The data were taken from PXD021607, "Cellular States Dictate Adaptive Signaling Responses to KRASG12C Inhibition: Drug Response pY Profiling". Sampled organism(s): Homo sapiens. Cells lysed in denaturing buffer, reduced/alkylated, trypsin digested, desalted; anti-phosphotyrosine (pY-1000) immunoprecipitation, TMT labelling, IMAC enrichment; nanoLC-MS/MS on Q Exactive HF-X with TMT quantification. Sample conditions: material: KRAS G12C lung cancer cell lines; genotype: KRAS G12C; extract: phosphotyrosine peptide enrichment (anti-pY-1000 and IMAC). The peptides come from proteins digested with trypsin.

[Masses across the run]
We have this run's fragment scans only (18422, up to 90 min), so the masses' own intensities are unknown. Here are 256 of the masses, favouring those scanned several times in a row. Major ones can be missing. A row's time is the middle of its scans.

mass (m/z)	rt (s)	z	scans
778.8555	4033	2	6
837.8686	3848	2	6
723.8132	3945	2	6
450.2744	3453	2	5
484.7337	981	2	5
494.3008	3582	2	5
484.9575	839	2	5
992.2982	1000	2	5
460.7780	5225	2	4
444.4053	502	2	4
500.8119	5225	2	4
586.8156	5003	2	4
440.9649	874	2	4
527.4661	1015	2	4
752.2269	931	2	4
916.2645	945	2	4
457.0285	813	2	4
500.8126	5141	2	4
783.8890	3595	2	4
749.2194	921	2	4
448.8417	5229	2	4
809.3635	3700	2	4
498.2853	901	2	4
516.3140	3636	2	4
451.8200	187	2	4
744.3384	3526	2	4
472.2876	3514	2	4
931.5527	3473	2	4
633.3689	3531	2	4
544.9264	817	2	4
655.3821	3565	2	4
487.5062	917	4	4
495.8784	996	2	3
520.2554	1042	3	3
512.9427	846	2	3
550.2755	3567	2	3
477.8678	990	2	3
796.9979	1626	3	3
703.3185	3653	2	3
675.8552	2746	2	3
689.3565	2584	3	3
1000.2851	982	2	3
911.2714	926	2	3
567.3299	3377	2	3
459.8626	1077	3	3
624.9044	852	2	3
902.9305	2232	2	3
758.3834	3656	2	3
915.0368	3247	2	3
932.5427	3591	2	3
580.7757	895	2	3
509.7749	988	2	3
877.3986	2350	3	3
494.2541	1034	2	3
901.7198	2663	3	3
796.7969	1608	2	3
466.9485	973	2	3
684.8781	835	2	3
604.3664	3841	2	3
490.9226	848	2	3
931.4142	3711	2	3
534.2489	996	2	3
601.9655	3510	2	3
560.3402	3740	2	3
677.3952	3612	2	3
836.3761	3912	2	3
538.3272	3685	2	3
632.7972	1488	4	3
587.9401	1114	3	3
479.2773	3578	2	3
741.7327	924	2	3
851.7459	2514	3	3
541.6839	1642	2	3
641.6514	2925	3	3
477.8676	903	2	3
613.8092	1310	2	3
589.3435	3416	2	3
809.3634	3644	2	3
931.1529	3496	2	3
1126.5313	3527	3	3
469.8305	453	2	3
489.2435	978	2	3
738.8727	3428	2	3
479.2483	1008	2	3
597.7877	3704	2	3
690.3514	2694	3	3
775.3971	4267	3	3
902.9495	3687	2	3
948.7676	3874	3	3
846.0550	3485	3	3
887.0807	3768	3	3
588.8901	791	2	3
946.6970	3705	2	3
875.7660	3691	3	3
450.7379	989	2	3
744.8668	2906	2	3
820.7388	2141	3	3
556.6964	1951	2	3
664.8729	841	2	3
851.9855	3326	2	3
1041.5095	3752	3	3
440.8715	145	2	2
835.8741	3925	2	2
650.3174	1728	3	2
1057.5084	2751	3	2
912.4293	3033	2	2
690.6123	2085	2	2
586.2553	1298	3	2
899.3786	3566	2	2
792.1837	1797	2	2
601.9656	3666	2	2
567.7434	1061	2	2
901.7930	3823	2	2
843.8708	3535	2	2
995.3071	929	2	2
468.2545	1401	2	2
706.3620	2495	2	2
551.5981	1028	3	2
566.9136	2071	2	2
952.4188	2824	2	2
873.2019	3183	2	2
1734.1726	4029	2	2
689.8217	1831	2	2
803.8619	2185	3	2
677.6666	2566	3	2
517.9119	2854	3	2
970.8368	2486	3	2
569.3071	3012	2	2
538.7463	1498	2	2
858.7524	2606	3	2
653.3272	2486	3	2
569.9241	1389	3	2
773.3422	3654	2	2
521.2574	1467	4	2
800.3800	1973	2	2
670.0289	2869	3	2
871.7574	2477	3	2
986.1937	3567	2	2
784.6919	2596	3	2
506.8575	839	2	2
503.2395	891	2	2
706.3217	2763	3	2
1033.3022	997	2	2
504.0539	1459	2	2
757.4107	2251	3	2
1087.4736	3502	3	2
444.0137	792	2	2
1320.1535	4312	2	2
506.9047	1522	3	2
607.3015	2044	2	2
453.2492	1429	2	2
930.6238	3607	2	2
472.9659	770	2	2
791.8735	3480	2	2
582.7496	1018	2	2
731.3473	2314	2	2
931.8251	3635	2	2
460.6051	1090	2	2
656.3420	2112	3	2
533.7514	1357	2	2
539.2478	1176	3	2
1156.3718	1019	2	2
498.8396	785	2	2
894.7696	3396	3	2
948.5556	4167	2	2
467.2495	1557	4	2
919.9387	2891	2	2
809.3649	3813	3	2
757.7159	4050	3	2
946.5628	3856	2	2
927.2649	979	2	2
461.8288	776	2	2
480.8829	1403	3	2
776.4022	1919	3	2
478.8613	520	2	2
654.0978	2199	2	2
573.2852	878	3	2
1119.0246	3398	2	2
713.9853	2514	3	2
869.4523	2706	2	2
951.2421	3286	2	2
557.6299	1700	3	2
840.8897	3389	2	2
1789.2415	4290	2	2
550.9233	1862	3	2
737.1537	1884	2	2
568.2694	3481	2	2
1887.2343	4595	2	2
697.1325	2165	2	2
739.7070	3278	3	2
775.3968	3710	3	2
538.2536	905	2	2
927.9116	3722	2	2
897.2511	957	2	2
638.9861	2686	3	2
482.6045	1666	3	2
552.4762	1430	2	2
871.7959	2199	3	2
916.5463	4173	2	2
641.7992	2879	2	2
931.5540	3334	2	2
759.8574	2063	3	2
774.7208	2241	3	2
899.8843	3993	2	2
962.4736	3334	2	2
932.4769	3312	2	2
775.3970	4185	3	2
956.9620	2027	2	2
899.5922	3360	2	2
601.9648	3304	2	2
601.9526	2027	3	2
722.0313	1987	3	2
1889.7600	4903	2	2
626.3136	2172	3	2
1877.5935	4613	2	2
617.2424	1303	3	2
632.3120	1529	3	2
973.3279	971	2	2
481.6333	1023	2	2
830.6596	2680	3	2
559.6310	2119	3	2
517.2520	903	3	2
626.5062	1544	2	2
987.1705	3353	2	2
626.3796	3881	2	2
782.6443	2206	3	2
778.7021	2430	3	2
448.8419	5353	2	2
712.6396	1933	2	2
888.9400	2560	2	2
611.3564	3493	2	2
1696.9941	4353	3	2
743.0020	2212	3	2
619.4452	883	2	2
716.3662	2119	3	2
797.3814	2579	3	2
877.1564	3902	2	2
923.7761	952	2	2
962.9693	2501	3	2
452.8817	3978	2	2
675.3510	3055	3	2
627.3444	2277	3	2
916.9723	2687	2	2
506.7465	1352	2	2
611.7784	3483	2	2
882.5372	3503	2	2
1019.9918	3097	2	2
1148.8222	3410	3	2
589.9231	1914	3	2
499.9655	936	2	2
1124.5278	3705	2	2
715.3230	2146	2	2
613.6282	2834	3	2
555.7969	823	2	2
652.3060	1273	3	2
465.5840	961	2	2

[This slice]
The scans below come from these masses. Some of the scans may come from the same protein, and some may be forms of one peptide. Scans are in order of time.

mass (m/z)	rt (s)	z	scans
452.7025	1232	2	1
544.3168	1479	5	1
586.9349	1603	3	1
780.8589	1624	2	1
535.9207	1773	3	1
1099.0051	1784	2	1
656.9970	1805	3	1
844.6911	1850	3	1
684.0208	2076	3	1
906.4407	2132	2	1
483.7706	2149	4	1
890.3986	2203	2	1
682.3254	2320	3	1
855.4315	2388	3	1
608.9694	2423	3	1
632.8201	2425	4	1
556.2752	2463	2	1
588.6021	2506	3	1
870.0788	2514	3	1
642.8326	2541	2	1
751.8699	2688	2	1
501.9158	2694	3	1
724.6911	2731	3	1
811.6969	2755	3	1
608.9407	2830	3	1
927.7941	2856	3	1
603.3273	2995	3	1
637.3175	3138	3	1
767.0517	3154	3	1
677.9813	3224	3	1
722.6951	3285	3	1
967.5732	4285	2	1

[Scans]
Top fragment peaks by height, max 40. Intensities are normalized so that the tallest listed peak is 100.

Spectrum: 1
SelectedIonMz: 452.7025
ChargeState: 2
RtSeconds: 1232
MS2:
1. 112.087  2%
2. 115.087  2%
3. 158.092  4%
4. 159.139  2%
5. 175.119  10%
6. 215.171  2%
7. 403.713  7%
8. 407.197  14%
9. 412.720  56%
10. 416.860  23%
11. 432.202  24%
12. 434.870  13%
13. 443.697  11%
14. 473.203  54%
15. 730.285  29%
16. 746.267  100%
Proposed peptide: none found

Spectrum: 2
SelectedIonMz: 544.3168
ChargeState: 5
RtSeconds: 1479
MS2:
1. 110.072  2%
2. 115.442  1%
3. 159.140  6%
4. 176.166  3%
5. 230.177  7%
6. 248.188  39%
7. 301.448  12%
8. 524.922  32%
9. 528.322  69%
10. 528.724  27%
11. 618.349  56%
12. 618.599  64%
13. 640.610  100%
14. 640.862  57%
Proposed peptide: no reliable match

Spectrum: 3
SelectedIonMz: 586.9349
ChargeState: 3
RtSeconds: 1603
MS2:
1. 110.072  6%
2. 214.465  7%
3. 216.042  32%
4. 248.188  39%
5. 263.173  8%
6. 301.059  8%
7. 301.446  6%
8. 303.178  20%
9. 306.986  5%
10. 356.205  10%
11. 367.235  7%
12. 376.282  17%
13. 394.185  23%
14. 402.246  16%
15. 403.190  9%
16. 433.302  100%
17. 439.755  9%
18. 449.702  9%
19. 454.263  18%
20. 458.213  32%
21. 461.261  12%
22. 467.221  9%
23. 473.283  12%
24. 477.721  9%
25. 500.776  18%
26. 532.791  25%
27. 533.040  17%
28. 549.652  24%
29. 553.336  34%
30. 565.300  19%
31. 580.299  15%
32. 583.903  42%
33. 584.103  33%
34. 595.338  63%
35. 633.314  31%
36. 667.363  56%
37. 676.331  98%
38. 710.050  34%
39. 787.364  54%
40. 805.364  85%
Proposed peptide: (+229.16)-HSVTGY(+79.97)GDC(+57.02)AVGAR [99%]
Marked peaks: 805.364: y(8) | 787.364: y(8)-H2O | 553.336: b(3) | 216.042: imm. Y(ph) | 633.314: y(6) | 394.185: y(8)-H2O 2+ | 303.178: y(3) | 454.263: b(2) | 402.246: y(4) | 473.283: y(5) | 356.205: b(5) 2+ | 477.721: b(6) 2+ | 403.190: y(8) 2+ | 367.235: b(1) | 110.072: imm. H

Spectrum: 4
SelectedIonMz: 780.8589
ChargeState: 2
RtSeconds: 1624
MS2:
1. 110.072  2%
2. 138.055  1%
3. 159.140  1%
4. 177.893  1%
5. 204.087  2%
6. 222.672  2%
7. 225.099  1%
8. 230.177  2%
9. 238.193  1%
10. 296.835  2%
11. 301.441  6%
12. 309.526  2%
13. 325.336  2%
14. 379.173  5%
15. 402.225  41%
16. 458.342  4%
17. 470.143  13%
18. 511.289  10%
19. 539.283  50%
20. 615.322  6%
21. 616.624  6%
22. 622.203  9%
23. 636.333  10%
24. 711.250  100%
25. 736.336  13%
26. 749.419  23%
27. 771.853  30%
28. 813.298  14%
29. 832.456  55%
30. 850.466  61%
Proposed peptide: (+229.16)-GDHPLTPGSHY(+79.97)A [98%]
Marked peaks: 711.250: y(6) | 850.466: b(6) | 832.456: b(6)-H2O | 539.283: b(3) | 402.225: b(2) | 771.853: prec-H2O 2+ | 749.419: b(5) | 470.143: y(3) | 736.336: b(11) 2+ | 511.289: a(3) | 636.333: b(4) | 622.203: internal PGSHY(+79.97) | 379.173: internal PGSH | 110.072: imm. H | 225.099: internal SH

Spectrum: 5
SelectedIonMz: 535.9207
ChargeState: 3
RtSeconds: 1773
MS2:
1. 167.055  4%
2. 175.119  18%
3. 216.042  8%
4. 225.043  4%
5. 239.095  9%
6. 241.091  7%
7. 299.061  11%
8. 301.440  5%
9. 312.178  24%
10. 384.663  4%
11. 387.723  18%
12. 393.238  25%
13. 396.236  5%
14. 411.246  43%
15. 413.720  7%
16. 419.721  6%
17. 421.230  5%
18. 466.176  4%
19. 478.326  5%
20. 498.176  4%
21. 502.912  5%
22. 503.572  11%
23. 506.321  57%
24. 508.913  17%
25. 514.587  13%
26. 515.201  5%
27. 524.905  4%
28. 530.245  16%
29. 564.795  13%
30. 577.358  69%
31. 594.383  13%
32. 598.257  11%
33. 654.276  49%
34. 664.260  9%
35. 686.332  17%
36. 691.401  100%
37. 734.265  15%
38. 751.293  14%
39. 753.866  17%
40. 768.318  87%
Proposed peptide: (+229.16)-YLANM(+15.99)NY(+79.97)VHR [99%]
Marked peaks: 691.401: b(4) | 768.318: y(5) | 577.358: b(3) | 506.321: b(2) | 654.276: y(4) | 411.246: y(3) | 393.238: b(1) | 312.178: y(2) | 175.119: y(1) | 530.245: prec-NH3 3+ | 751.293: y(5)-NH3 | 514.587: prec-CH4SO 3+ | 216.042: imm. Y(ph) | 478.326: a(2) | 515.201: y(7) 2+ | 384.663: y(5) 2+

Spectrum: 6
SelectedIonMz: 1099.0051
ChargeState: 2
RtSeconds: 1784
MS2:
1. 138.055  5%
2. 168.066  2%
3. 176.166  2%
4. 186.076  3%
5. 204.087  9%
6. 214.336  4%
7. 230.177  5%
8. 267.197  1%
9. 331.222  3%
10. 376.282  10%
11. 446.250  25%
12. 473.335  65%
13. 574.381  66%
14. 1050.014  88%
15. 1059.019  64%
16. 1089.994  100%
Proposed peptide: (+229.16)-TDSC(+57.02)SSAQAQY(+79.97)DTPK(+229.16) [35%]; or (+229.16)-TDSC(+57.02)S(+79.97)SAQAQYDTPK(+229.16) [20%]; or (+229.16)-TDSC(+57.02)SS(+79.97)AQAQYDTPK(+229.16) [20%]; or (+229.16)-TDS(+79.97)C(+57.02)SSAQAQYDTPK(+229.16) [15%]
The fragments leave the site open.
Marked peaks under the best match: 1050.014: prec-H3PO4 2+ | 574.381: y(3) | 473.335: y(2) | 446.250: b(2) | 376.282: y(1) | 331.222: b(1)

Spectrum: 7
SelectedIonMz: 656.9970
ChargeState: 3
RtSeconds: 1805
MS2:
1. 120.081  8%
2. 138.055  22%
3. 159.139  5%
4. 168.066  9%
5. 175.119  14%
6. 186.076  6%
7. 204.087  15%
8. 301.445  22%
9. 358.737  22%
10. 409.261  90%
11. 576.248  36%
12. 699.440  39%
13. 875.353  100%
Proposed peptide: (+229.16)-Y(+79.97)SSGGNFETPSK(+229.16)R via the M+1 peak [50%]; or none of these [50%]
Marked peaks: 875.353: b(6) | 409.261: y(5) 2+ | 699.440: y(4)-NH3 | 358.737: y(4) 2+ | 175.119: y(1) | 120.081: imm. F

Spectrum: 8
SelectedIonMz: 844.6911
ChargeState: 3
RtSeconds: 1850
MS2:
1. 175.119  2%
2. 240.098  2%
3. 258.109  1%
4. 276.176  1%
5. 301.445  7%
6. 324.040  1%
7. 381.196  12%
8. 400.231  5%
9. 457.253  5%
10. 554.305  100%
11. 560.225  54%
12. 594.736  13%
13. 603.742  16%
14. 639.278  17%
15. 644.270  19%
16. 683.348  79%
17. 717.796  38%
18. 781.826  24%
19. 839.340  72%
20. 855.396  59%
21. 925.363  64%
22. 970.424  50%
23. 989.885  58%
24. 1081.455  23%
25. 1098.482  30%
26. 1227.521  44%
Proposed peptide: (+229.16)-MREDY(+79.97)DSVEQDGDEPGPQR [99%]
Marked peaks: 554.305: y(5) | 683.348: y(6) | 839.340: b(11) 2+ | 925.363: b(13) 2+ | 855.396: y(8) | 989.885: b(14) 2+ | 560.225: b(6) 2+ | 970.424: y(9) | 1227.521: y(11) | 717.796: b(9) 2+ | 1098.482: y(10) | 781.826: b(10) 2+ | 1081.455: y(10)-NH3 | 644.270: b(8)-H2O 2+ | 603.742: b(7) 2+ | 594.736: b(7)-H2O 2+ | 381.196: b(4) 2+ | 457.253: y(4) | 400.231: y(3) | 175.119: y(1) | 240.098: internal EQ-H2O | 258.109: internal EQ

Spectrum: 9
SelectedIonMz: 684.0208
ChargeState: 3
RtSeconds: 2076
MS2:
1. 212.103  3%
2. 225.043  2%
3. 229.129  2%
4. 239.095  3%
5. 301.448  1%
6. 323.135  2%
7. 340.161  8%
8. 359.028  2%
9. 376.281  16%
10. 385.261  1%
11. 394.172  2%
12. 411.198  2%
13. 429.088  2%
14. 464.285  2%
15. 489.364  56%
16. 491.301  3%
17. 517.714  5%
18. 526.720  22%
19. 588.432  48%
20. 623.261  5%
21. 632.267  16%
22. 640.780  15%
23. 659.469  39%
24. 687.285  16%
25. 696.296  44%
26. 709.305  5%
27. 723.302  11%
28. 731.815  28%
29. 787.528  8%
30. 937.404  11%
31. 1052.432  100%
Proposed peptide: (+229.16)-PHTY(+79.97)EDPNQAVLK(+229.16) [98%]
Marked peaks: 1052.432: b(6) | 489.364: y(2) | 588.432: y(3) | 696.296: b(9) 2+ | 659.469: y(4) | 731.815: b(10) 2+ | 526.720: b(6) 2+ | 376.281: y(1) | 632.267: b(8) 2+ | 687.285: b(9)-H2O 2+ | 723.302: b(10)-NH3 2+ | 937.404: b(5) | 340.161: internal PNQ | 787.528: y(5) | 517.714: b(6)-H2O 2+ | 623.261: b(8)-H2O 2+ | 491.301: y(7)-NH3 2+ | 212.103: internal PN | 411.198: internal PNQA | 464.285: b(2)

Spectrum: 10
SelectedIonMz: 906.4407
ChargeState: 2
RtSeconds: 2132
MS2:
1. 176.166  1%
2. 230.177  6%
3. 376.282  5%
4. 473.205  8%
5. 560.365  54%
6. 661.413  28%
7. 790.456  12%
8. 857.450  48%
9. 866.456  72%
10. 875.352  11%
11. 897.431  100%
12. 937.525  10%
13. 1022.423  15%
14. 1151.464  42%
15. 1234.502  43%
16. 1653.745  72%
Proposed peptide: (+229.16)-Y(+79.97)SSGGNFETPSK(+229.16) [99%]
Marked peaks: 897.431: prec-H2O 2+ | 560.365: y(3) | 857.450: prec-H3PO4 2+ | 1234.502: b(9)-H2O | 1151.464: b(8) | 661.413: y(4) | 1022.423: b(7) | 790.456: y(5) | 875.352: b(6) | 937.525: y(6) | 473.205: b(1) | 376.282: y(1)

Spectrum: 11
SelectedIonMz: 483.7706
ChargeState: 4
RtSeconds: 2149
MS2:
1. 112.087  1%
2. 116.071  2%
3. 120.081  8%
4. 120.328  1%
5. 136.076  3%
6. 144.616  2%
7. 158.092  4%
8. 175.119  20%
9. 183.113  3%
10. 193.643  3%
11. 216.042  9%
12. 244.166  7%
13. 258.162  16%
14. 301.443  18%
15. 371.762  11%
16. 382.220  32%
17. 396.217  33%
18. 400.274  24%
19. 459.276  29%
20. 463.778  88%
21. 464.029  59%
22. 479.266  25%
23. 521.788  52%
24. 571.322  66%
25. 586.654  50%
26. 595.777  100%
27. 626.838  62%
Proposed peptide: (+229.16)-REFEVY(+79.97)GPIK(+229.16)R [99%]
Marked peaks: 595.777: b(7) 2+ | 571.322: y(7) 2+ | 626.838: y(8)-H2O 2+ | 521.788: y(6) 2+ | 586.654: b(10) 3+ | 396.217: b(4) 2+ | 459.276: prec-H3PO4 4+ | 479.266: prec-H2O 4+ | 400.274: y(5) 2+ | 175.119: y(1) | 258.162: b(2) 2+ | 371.762: y(4) 2+ | 216.042: imm. Y(ph) | 120.081: imm. F | 158.092: y(1)-NH3 | 136.076: imm. Y | 193.643: b(1) 2+ | 112.087: imm. R-NH3

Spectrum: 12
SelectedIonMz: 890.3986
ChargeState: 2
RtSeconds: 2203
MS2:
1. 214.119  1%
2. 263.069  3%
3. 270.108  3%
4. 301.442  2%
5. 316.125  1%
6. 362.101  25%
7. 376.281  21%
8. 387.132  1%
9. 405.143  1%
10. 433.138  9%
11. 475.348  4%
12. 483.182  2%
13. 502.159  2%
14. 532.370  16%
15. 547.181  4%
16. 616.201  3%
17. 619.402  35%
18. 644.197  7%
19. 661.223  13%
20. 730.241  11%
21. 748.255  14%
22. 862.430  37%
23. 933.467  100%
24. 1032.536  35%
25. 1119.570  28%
Proposed peptide: (+42.01)-GDM(+15.99)ANNSVAY(+79.97)SGVK(+229.16) [99%]
Marked peaks: 933.467: y(6) | 862.430: y(5) | 619.402: y(4) | 1032.536: y(7) | 1119.570: y(8) | 362.101: b(3) | 376.281: y(1) | 532.370: y(3) | 748.255: b(7) | 661.223: b(6) | 730.241: b(7)-H2O | 433.138: b(4) | 644.197: b(6)-NH3 | 475.348: y(2) | 547.181: b(5) | 263.069: internal DM(+15.99) | 483.182: b(5)-CH4SO | 405.143: a(4) | 316.125: internal NNS

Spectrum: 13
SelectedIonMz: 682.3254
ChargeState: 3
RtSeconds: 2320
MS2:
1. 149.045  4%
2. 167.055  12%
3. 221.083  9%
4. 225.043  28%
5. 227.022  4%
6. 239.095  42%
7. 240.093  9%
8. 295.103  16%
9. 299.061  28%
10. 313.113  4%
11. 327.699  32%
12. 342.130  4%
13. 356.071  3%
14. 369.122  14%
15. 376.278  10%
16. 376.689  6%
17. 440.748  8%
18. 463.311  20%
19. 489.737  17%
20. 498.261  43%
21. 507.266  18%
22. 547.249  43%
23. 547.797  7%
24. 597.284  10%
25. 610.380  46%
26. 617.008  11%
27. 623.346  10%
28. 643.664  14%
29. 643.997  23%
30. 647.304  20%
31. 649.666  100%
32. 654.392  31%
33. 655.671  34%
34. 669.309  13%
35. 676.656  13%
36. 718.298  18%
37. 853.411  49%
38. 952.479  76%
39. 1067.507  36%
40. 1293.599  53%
Proposed peptide: (+229.16)-ARQS(+79.97)PEDVY(+79.97)FSK(+229.16) [99%]
Marked peaks: 649.666: prec-H3PO4 3+ | 952.479: y(5) | 1293.599: y(8) | 853.411: y(4) | 610.380: y(3) | 498.261: b(7)-H3PO4 2+ | 547.249: b(7) 2+ | 1067.507: y(6) | 327.699: b(4)-H3PO4 2+ | 654.392: b(4)-H3PO4 | 463.311: y(2) | 647.304: y(8) 2+ | 718.298: b(9) 2+ | 489.737: b(6) 2+ | 676.656: prec-NH3 3+ | 669.309: b(9)-H3PO4 2+ | 376.278: y(1) | 440.748: b(6)-H3PO4 2+ | 547.797: b(8)-H3PO4 2+ | 376.689: b(4) 2+ | 342.130: internal PED

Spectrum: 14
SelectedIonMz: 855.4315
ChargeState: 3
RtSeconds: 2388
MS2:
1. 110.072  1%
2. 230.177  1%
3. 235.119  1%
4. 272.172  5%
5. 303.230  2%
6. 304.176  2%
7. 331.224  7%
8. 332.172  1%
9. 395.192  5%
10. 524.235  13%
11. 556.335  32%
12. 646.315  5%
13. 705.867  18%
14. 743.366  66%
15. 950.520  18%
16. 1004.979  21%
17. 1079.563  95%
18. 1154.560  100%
Proposed peptide: (+229.16)-TPQPPAEEPPHPLTY(+79.97)SQLPR [90%]
Marked peaks: 1154.560: y(9) | 1079.563: b(8) | 743.366: y(12) 2+ | 556.335: b(3) | 1004.979: y(17) 2+ | 950.520: b(7) | 705.867: b(11) 2+ | 524.235: internal PPAEE | 331.224: b(1) | 395.192: internal PPAE | 646.315: y(10) 2+ | 272.172: y(2) | 235.119: internal PH | 332.172: internal PPH | 110.072: imm. H

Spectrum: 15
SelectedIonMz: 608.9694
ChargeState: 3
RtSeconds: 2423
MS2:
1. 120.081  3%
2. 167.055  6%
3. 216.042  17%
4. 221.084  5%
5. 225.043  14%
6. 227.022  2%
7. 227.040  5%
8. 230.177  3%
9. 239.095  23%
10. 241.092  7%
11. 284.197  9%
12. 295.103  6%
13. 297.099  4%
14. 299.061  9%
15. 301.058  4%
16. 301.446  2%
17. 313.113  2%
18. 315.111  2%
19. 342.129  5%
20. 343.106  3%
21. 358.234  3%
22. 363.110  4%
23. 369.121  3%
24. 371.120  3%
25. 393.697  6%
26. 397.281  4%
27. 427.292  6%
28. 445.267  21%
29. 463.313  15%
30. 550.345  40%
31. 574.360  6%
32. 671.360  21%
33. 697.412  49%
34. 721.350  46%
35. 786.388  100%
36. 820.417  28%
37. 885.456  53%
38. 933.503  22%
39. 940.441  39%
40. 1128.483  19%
Proposed peptide: (+229.16)-QSPEDVY(+79.97)FSK(+229.16)S [99%]
Marked peaks: 786.388: b(5) | 885.456: b(6) | 697.412: y(4) | 550.345: y(3) | 940.441: y(5) | 671.360: b(4) | 445.267: b(2) | 1128.483: b(7) | 216.042: imm. Y(ph) | 463.313: y(2) | 342.129: internal PED | 358.234: b(1) | 343.106: internal VY(+79.97) | 120.081: imm. F | 315.111: internal VY(+79.97)-CO

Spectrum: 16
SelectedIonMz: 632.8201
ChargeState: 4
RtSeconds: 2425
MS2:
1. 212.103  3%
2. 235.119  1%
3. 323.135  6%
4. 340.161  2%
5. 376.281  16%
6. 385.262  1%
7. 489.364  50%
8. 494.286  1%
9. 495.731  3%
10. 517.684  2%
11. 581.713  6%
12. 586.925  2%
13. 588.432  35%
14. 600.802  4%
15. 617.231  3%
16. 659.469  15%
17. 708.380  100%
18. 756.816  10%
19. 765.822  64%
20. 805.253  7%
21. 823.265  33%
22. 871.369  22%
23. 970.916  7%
Compared with scan 9, this peptide measures about 478.21 Da heavier. Shared peaks include that scan's y(1), y(2), y(3) and y(4). Moved by the same mass, divided by the ion's charge: that scan's b(6) 2+ to 765.822 (b(10) 2+ here), b(8) 2+ to 871.369 (b(12) 2+ here), b(10) 2+ to 970.916 (b(14) 2+ here).
Proposed peptide: (+229.16)-TYVDPHTY(+79.97)EDPNQAVLK(+229.16) [95%]
Marked peaks: 708.380: b(4) | 765.822: b(10) 2+ | 489.364: y(2) | 588.432: y(3) | 823.265: internal PHTY(+79.97)ED | 871.369: b(12) 2+ | 376.281: y(1) | 659.469: y(4) | 756.816: b(10)-H2O 2+ | 970.916: b(14) 2+ | 212.103: internal PN | 340.161: internal PNQ | 494.286: b(2) | 235.119: internal PH

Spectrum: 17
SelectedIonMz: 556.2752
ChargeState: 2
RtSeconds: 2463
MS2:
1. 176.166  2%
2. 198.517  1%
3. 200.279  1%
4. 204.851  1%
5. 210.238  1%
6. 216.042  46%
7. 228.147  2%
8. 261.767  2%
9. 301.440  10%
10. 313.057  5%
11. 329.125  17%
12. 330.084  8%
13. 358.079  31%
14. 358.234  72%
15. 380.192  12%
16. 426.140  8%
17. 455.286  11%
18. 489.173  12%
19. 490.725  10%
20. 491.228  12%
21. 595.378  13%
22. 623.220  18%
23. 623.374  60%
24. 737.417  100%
Proposed peptide: (+229.16)-QPPANY(+79.97)I [95%]
Marked peaks: 737.417: b(5) | 358.234: b(1) | 623.374: b(4) | 216.042: imm. Y(ph) | 358.079: internal NY(+79.97) | 595.378: a(4) | 380.192: internal PPAN | 489.173: y(3) | 455.286: b(2) | 330.084: internal NY(+79.97)-CO

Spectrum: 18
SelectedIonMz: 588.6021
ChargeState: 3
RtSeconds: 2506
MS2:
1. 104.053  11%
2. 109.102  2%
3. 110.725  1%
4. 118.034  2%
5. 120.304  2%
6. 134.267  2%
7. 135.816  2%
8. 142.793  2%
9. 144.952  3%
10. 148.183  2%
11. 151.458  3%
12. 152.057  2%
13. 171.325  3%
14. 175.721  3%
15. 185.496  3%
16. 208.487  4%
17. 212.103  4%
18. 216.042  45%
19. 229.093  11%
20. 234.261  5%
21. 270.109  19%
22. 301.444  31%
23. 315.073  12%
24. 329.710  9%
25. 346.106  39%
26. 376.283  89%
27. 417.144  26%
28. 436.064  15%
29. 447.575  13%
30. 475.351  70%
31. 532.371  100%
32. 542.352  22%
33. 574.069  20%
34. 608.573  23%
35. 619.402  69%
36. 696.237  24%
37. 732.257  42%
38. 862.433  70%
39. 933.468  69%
Relative to scan 12, this peptide measures about 16.00 Da lighter. Recurring here: scan 12's y(1), y(2), y(3), y(4), y(5) and y(6). Shifted by that mass: scan 12's b(3) to 346.106, b(4) to 417.144, b(7) to 732.257.
Proposed peptide: (+42.01)-GDMANNSVAY(+79.97)SGVK(+229.16) [99%]
Marked peaks: 532.371: y(3) | 376.283: y(1) | 475.351: y(2) | 862.433: y(5) | 619.402: y(4) | 933.468: y(6) | 216.042: imm. Y(ph) | 732.257: b(7) | 346.106: b(3) | 417.144: b(4) | 315.073: internal AY(+79.97) | 229.093: internal NN | 104.053: imm. M

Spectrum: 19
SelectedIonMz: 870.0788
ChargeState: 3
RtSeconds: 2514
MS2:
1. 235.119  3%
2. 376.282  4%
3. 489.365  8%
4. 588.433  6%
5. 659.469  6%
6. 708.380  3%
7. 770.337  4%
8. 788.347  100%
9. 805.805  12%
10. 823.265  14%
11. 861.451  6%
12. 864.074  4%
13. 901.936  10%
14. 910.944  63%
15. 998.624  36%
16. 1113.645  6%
Compared with scan 16, the neutral mass is about 79.96 Da heavier. The peaks in common include scan 16's y(1), y(2), y(3) and y(4). Moved by the same mass, divided by the ion's charge: scan 16's b(4) to 788.347, b(10) 2+ to 805.805.
Proposed peptide: (+229.16)-TY(+79.97)VDPHTY(+79.97)EDPNQAVLK(+229.16) [85%]; or none of these [15%]
Marked peaks: 788.347: b(4) | 910.944: y(13) 2+ | 998.624: y(7) | 823.265: internal PHTY(+79.97)ED | 805.805: b(10) 2+ | 901.936: y(13)-H2O 2+ | 489.365: y(2) | 588.433: y(3) | 1113.645: y(8) | 659.469: y(4) | 864.074: prec-H2O 3+ | 770.337: b(4)-H2O | 376.282: y(1) | 235.119: internal PH

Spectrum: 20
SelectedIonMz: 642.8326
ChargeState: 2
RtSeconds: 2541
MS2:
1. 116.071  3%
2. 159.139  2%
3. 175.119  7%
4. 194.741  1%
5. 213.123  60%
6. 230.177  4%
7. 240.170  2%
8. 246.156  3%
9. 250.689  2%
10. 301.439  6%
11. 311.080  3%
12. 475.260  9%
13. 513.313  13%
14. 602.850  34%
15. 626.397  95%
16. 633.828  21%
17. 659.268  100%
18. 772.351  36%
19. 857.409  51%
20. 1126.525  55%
Proposed peptide: (+229.16)-Y(+79.97)ADLPGIAR [95%]
Marked peaks: 659.268: b(3) | 626.397: y(6) | 772.351: b(4) | 633.828: prec-H2O 2+ | 513.313: y(5) | 175.119: y(1) | 246.156: y(2)

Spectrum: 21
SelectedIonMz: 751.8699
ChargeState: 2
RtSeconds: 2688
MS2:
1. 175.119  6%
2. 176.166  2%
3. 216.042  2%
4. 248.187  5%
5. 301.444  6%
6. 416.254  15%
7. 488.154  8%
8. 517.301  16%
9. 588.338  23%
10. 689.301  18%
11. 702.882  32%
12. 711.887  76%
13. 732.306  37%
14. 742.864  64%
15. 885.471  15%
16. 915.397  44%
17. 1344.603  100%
Proposed peptide: (+229.16)-WTAPEAISY(+79.97)R [99%]
Marked peaks: 742.864: prec-H2O 2+ | 915.397: y(7) | 702.882: prec-H3PO4 2+ | 588.338: b(3) | 689.301: y(5) | 517.301: b(2) | 885.471: b(6) | 416.254: b(1) | 488.154: y(3)-NH3 | 175.119: y(1) | 216.042: imm. Y(ph)

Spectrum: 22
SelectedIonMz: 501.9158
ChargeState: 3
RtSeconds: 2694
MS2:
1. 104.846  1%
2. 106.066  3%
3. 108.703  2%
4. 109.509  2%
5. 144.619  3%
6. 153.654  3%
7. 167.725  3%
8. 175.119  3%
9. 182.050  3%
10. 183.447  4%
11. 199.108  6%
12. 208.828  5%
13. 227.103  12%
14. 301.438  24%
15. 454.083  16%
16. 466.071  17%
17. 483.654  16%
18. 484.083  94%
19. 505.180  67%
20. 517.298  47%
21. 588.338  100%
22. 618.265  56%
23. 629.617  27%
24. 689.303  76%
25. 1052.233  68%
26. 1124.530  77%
Proposed peptide: (+229.16)-WTAPEAISY(+79.97)R via the M+1 peak [70%]; or none of these [30%]
Marked peaks: 588.338: b(3) | 689.303: y(5) | 505.180: y(3) | 618.265: y(4) | 517.298: b(2) | 227.103: internal PE | 199.108: internal PE-CO | 175.119: y(1)

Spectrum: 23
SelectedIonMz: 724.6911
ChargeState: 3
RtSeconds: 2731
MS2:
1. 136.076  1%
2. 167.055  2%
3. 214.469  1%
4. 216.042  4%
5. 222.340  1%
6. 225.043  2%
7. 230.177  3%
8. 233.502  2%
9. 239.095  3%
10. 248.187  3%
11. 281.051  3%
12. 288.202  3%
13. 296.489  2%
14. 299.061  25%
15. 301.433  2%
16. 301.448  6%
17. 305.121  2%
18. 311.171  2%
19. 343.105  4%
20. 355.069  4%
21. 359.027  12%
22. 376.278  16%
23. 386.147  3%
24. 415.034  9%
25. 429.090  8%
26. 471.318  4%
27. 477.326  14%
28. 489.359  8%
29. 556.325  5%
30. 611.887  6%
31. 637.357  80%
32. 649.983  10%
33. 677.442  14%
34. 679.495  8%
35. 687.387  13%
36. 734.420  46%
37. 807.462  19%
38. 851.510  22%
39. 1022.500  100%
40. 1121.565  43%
Proposed peptide: (+229.16)-IQESYGDVY(+79.97)GIC(+57.02)TK(+229.16) via the M+1 peak [99%]
Marked peaks: 1022.500: b(7) | 637.357: y(3) | 1121.565: b(8) | 807.462: y(5) | 376.278: y(1) | 477.326: y(2) | 687.387: b(4) | 216.042: imm. Y(ph) | 471.318: b(2) | 343.105: internal VY(+79.97) | 136.076: imm. Y

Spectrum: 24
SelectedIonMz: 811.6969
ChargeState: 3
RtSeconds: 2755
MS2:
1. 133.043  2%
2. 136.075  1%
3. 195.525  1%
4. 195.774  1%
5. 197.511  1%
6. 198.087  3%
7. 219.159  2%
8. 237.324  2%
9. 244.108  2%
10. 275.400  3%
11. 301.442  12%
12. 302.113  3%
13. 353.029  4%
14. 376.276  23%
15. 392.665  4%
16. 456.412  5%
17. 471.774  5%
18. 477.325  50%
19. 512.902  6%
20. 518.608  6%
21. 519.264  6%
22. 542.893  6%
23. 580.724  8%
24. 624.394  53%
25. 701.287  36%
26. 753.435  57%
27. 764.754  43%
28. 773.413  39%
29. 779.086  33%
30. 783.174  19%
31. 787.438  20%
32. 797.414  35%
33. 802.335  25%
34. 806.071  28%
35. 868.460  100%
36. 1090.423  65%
Proposed peptide: (+229.16)-GGGGY(+79.97)TC(+57.02)QSGSGWDEFTK(+229.16) via the M+1 peak [90%]
Marked peaks: 868.460: y(5) | 1090.423: b(8) | 753.435: y(4) | 624.394: y(3) | 477.325: y(2) | 701.287: b(5) | 802.335: b(6) | 376.276: y(1) | 519.264: y(6)-NH3 2+ | 302.113: internal WD | 244.108: internal GW | 133.043: imm. C(cam) | 136.075: imm. Y

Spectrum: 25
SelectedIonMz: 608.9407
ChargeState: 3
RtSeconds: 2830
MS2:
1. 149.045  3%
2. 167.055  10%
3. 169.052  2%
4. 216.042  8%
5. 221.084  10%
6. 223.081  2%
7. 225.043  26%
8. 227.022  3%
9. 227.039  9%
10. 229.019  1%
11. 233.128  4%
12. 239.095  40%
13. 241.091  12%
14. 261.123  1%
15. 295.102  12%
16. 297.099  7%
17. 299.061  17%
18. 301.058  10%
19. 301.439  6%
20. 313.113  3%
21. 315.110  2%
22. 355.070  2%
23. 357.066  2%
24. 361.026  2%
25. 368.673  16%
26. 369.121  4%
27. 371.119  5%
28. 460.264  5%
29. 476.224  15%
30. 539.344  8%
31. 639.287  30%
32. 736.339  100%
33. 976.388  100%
Proposed peptide: (+229.16)-TEGTY(+79.97)DLPYWDR [90%]
Marked peaks: 736.339: y(5) | 976.388: b(6) | 639.287: y(4) | 368.673: y(5) 2+ | 476.224: y(3) | 216.042: imm. Y(ph) | 460.264: b(2) | 233.128: internal PY-CO | 261.123: internal PY

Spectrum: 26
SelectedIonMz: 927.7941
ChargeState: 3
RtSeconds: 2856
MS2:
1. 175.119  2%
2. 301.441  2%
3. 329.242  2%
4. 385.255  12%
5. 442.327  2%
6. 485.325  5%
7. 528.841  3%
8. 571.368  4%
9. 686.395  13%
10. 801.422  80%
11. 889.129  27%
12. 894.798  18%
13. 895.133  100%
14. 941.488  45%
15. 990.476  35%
Proposed peptide: (+229.16)-VLEDDPEATY(+79.97)TT(+79.97)SGGK(+229.16)IPIR via the M+1 peak [25%]; or (+229.16)-VLEDDPEAT(+79.97)Y(+79.97)TTSGGK(+229.16)IPIR via the M+1 peak [20%]; or (+229.16)-VLEDDPEATY(+79.97)T(+79.97)TSGGK(+229.16)IPIR via the M+1 peak [20%]; or (+229.16)-VLEDDPEATY(+79.97)TTS(+79.97)GGK(+229.16)IPIR via the M+1 peak [5%]; or none of these [30%]
The fragments leave the site open.
Marked peaks under the best match: 895.133: prec-H3PO4 3+ isotope | 801.422: b(5) | 941.488: y(15)-H3PO4 2+ | 990.476: y(15) 2+ | 894.798: prec-H3PO4 3+ | 686.395: b(4) | 385.255: y(3) | 485.325: y(7) 2+ | 571.368: b(3) | 528.841: y(8) 2+ | 329.242: b(1) | 175.119: y(1) | 442.327: b(2)

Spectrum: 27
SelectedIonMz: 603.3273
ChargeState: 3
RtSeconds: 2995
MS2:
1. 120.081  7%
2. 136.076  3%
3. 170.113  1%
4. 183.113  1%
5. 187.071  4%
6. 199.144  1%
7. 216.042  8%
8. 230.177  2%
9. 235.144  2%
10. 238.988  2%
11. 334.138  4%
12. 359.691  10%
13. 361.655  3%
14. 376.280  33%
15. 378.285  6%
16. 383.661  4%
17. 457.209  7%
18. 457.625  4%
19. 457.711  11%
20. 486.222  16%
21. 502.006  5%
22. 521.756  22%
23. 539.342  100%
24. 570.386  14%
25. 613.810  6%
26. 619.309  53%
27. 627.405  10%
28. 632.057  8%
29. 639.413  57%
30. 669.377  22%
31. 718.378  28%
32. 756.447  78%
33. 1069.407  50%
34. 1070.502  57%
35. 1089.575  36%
Proposed peptide: (+229.16)-VIGAGEFGEVY(+79.97)K(+229.16) via the M+1 peak [90%]
Marked peaks: 756.447: b(6) | 619.309: y(2) | 1089.575: b(9) | 376.280: y(1) | 718.378: y(3) | 570.386: b(4) | 359.691: y(3) 2+ | 627.405: b(5) | 216.042: imm. Y(ph) | 120.081: imm. F | 187.071: internal GE | 136.076: imm. Y

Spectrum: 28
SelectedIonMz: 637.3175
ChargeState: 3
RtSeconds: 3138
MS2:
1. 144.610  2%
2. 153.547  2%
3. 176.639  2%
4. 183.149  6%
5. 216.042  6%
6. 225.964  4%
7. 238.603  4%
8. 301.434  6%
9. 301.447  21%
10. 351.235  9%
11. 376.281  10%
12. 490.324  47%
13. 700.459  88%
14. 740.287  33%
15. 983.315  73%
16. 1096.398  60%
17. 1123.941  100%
Proposed peptide: (+229.16)-GNS(+79.97)DGY(+79.97)IIPINK(+229.16) via the M+1 peak [99%]
Marked peaks: 700.459: y(4) | 983.315: b(6) | 1096.398: b(7) | 490.324: y(2) | 740.287: b(5) | 376.281: y(1) | 216.042: imm. Y(ph)

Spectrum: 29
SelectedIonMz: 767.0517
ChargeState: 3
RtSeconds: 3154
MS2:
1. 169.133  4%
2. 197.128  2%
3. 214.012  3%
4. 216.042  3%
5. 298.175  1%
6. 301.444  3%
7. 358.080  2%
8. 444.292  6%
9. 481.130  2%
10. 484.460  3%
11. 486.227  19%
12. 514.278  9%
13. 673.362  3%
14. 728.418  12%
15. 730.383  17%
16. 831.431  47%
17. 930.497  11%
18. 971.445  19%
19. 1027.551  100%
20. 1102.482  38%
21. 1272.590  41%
Proposed peptide: (+229.16)-PSSINY(+79.97)MVAPVTGNDVGIR [98%]
Marked peaks: 1027.551: y(10) | 831.431: y(8) | 1272.590: b(9) | 1102.482: b(7) | 971.445: b(6) | 730.383: y(7) | 728.418: b(5) | 930.497: y(9) | 514.278: y(10) 2+ | 444.292: y(4) | 169.133: internal PV-CO | 673.362: y(6) | 216.042: imm. Y(ph) | 358.080: internal NY(+79.97) | 197.128: internal PV | 298.175: internal PVT

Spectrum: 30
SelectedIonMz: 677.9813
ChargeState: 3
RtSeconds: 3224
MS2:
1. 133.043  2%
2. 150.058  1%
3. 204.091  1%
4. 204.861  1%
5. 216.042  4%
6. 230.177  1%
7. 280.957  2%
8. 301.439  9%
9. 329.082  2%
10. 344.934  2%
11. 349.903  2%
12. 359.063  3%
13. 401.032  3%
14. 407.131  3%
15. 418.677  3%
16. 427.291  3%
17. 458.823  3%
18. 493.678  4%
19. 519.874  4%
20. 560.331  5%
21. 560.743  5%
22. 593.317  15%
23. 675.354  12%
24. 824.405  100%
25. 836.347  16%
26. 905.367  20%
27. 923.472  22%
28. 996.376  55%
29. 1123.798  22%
Proposed peptide: (+229.16)-TDFY(+79.97)C(+57.02)LVSK(+229.16)DDM [99%]
Marked peaks: 824.405: y(5) | 996.376: b(5) | 923.472: y(6) | 836.347: b(4) | 593.317: b(3) | 675.354: internal SK(+229.16)DD | 216.042: imm. Y(ph) | 133.043: imm. C(cam) | 150.058: y(1)

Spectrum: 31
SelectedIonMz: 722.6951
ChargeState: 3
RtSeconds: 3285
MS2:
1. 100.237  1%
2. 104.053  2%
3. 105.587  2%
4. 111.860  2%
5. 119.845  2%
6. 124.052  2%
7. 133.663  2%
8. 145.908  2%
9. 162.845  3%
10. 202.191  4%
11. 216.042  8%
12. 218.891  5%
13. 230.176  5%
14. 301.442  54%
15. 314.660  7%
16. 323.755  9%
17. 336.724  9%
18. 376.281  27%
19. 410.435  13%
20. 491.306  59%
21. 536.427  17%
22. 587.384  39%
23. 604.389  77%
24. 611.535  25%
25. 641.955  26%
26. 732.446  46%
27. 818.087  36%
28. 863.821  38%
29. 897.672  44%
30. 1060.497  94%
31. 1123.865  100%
Proposed peptide: (+229.16)-MIITEY(+79.97)MENGALDK(+229.16) [75%]; or none of these [25%]
Marked peaks: 1060.497: b(6) | 604.389: y(3) | 491.306: y(2) | 732.446: y(5) | 587.384: b(3) | 376.281: y(1) | 216.042: imm. Y(ph) | 104.053: imm. M

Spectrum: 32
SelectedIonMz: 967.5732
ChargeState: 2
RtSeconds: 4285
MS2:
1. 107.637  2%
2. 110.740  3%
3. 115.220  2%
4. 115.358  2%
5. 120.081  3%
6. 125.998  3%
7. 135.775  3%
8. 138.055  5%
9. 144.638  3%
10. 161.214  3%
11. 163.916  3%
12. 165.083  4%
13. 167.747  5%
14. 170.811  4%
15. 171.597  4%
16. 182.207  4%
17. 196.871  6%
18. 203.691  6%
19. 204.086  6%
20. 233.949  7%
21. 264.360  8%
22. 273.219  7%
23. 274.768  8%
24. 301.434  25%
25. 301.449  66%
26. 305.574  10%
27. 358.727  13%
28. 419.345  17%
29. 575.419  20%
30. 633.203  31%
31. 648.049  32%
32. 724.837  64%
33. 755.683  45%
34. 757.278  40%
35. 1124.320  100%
Proposed peptide: no peptide assigned

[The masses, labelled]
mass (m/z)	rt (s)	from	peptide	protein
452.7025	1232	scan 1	unlabelled	-
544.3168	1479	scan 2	unlabelled	-
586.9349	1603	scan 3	(+229.16)-HSVTGY(+79.97)GDC(+57.02)AVGAR	AJUBA
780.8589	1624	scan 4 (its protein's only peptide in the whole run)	(+229.16)-GDHPLTPGSHY(+79.97)A	ORAI1 (rests on one peptide)
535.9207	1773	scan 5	(+229.16)-YLANM(+15.99)NY(+79.97)VHR	EPHA2
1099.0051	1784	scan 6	(+229.16)-TDSC(+57.02)SSAQAQY(+79.97)DTPK(+229.16) (site uncertain)	DCBLD2
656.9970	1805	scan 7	(+229.16)-Y(+79.97)SSGGNFETPSK(+229.16)R via the M+1 peak (uncertain)	OCLN, if the peptide is right
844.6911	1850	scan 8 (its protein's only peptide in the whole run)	(+229.16)-MREDY(+79.97)DSVEQDGDEPGPQR	RBM8A (rests on one peptide)
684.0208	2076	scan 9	(+229.16)-PHTY(+79.97)EDPNQAVLK(+229.16)	EPHA2
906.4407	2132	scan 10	(+229.16)-Y(+79.97)SSGGNFETPSK(+229.16)	OCLN
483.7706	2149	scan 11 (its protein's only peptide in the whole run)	(+229.16)-REFEVY(+79.97)GPIK(+229.16)R	SNRNP70 (rests on one peptide)
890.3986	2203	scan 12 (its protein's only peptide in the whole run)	(+42.01)-GDM(+15.99)ANNSVAY(+79.97)SGVK(+229.16)	ATP2B1 (rests on one peptide)
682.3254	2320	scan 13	(+229.16)-ARQS(+79.97)PEDVY(+79.97)FSK(+229.16)	EPHA2
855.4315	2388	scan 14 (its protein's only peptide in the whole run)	(+229.16)-TPQPPAEEPPHPLTY(+79.97)SQLPR	CASKIN2 (rests on one peptide)
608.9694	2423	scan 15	(+229.16)-QSPEDVY(+79.97)FSK(+229.16)S	EPHA2
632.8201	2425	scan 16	(+229.16)-TYVDPHTY(+79.97)EDPNQAVLK(+229.16)	EPHA2
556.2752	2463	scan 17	(+229.16)-QPPANY(+79.97)I	AJUBA
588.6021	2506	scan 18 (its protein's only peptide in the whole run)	(+42.01)-GDMANNSVAY(+79.97)SGVK(+229.16)	ATP2B1 (rests on one peptide)
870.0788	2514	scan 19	(+229.16)-TY(+79.97)VDPHTY(+79.97)EDPNQAVLK(+229.16)	EPHA2
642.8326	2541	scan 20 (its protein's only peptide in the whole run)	(+229.16)-Y(+79.97)ADLPGIAR	DCTN2 (rests on one peptide)
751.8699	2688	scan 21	(+229.16)-WTAPEAISY(+79.97)R	EPHA2
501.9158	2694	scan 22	(+229.16)-WTAPEAISY(+79.97)R via the M+1 peak (uncertain)	EPHA2, if the peptide is right
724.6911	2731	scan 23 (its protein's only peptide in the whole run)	(+229.16)-IQESYGDVY(+79.97)GIC(+57.02)TK(+229.16) via the M+1 peak	ATP2B1 (rests on one peptide)
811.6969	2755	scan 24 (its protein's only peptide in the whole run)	(+229.16)-GGGGY(+79.97)TC(+57.02)QSGSGWDEFTK(+229.16) via the M+1 peak	DSP (rests on one peptide)
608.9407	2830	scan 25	(+229.16)-TEGTY(+79.97)DLPYWDR	DCBLD2
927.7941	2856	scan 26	(+229.16)-VLEDDPEATY(+79.97)TT(+79.97)SGGK(+229.16)IPIR via the M+1 peak (only a guess)	EPHA2, if the peptide is right
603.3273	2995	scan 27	(+229.16)-VIGAGEFGEVY(+79.97)K(+229.16) via the M+1 peak	EPHA2 (or a close relative)
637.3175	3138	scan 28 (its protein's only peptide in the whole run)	(+229.16)-GNS(+79.97)DGY(+79.97)IIPINK(+229.16) via the M+1 peak	ADGRL2 (rests on one peptide)
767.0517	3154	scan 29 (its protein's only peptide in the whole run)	(+229.16)-PSSINY(+79.97)MVAPVTGNDVGIR	SDCBP (rests on one peptide)
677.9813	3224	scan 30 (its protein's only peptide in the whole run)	(+229.16)-TDFY(+79.97)C(+57.02)LVSK(+229.16)DDM	SIGIRR (rests on one peptide)
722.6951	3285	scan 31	(+229.16)-MIITEY(+79.97)MENGALDK(+229.16) (uncertain)	EPHA2, if the peptide is right
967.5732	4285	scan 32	unlabelled	-

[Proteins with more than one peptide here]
- Scans 3 and 17: 2 peptides of LIM domain-containing protein ajuba (AJUBA, Q96IF1). These scans cover residues 262-275 and 532-538 of its 538 residues.
- Scans 5, 9, 13, 15, 16, 19, 21 and 27: 7 peptides of Ephrin type-A receptor 2 (EPHA2, P29317). These scans cover residues 567-579, 587-603, 618-629, 729-738 and 783-792 of its 976 residues. 1 of the peptides could also come from a close relative. Scans 22, 26 and 31 may belong here too.
- Scans 6 and 25: 2 peptides of Discoidin, CUB and LCCL domain-containing protein 2 (DCBLD2, Q96PD2). These scans cover residues 561-572 and 722-736 of its 775 residues.
- Scans 12, 18 and 23: 2 peptides of Plasma membrane calcium-transporting ATPase 1 (ATP2B1, P20020). These scans cover residues 2-15 and 49-62 of its 1220 residues.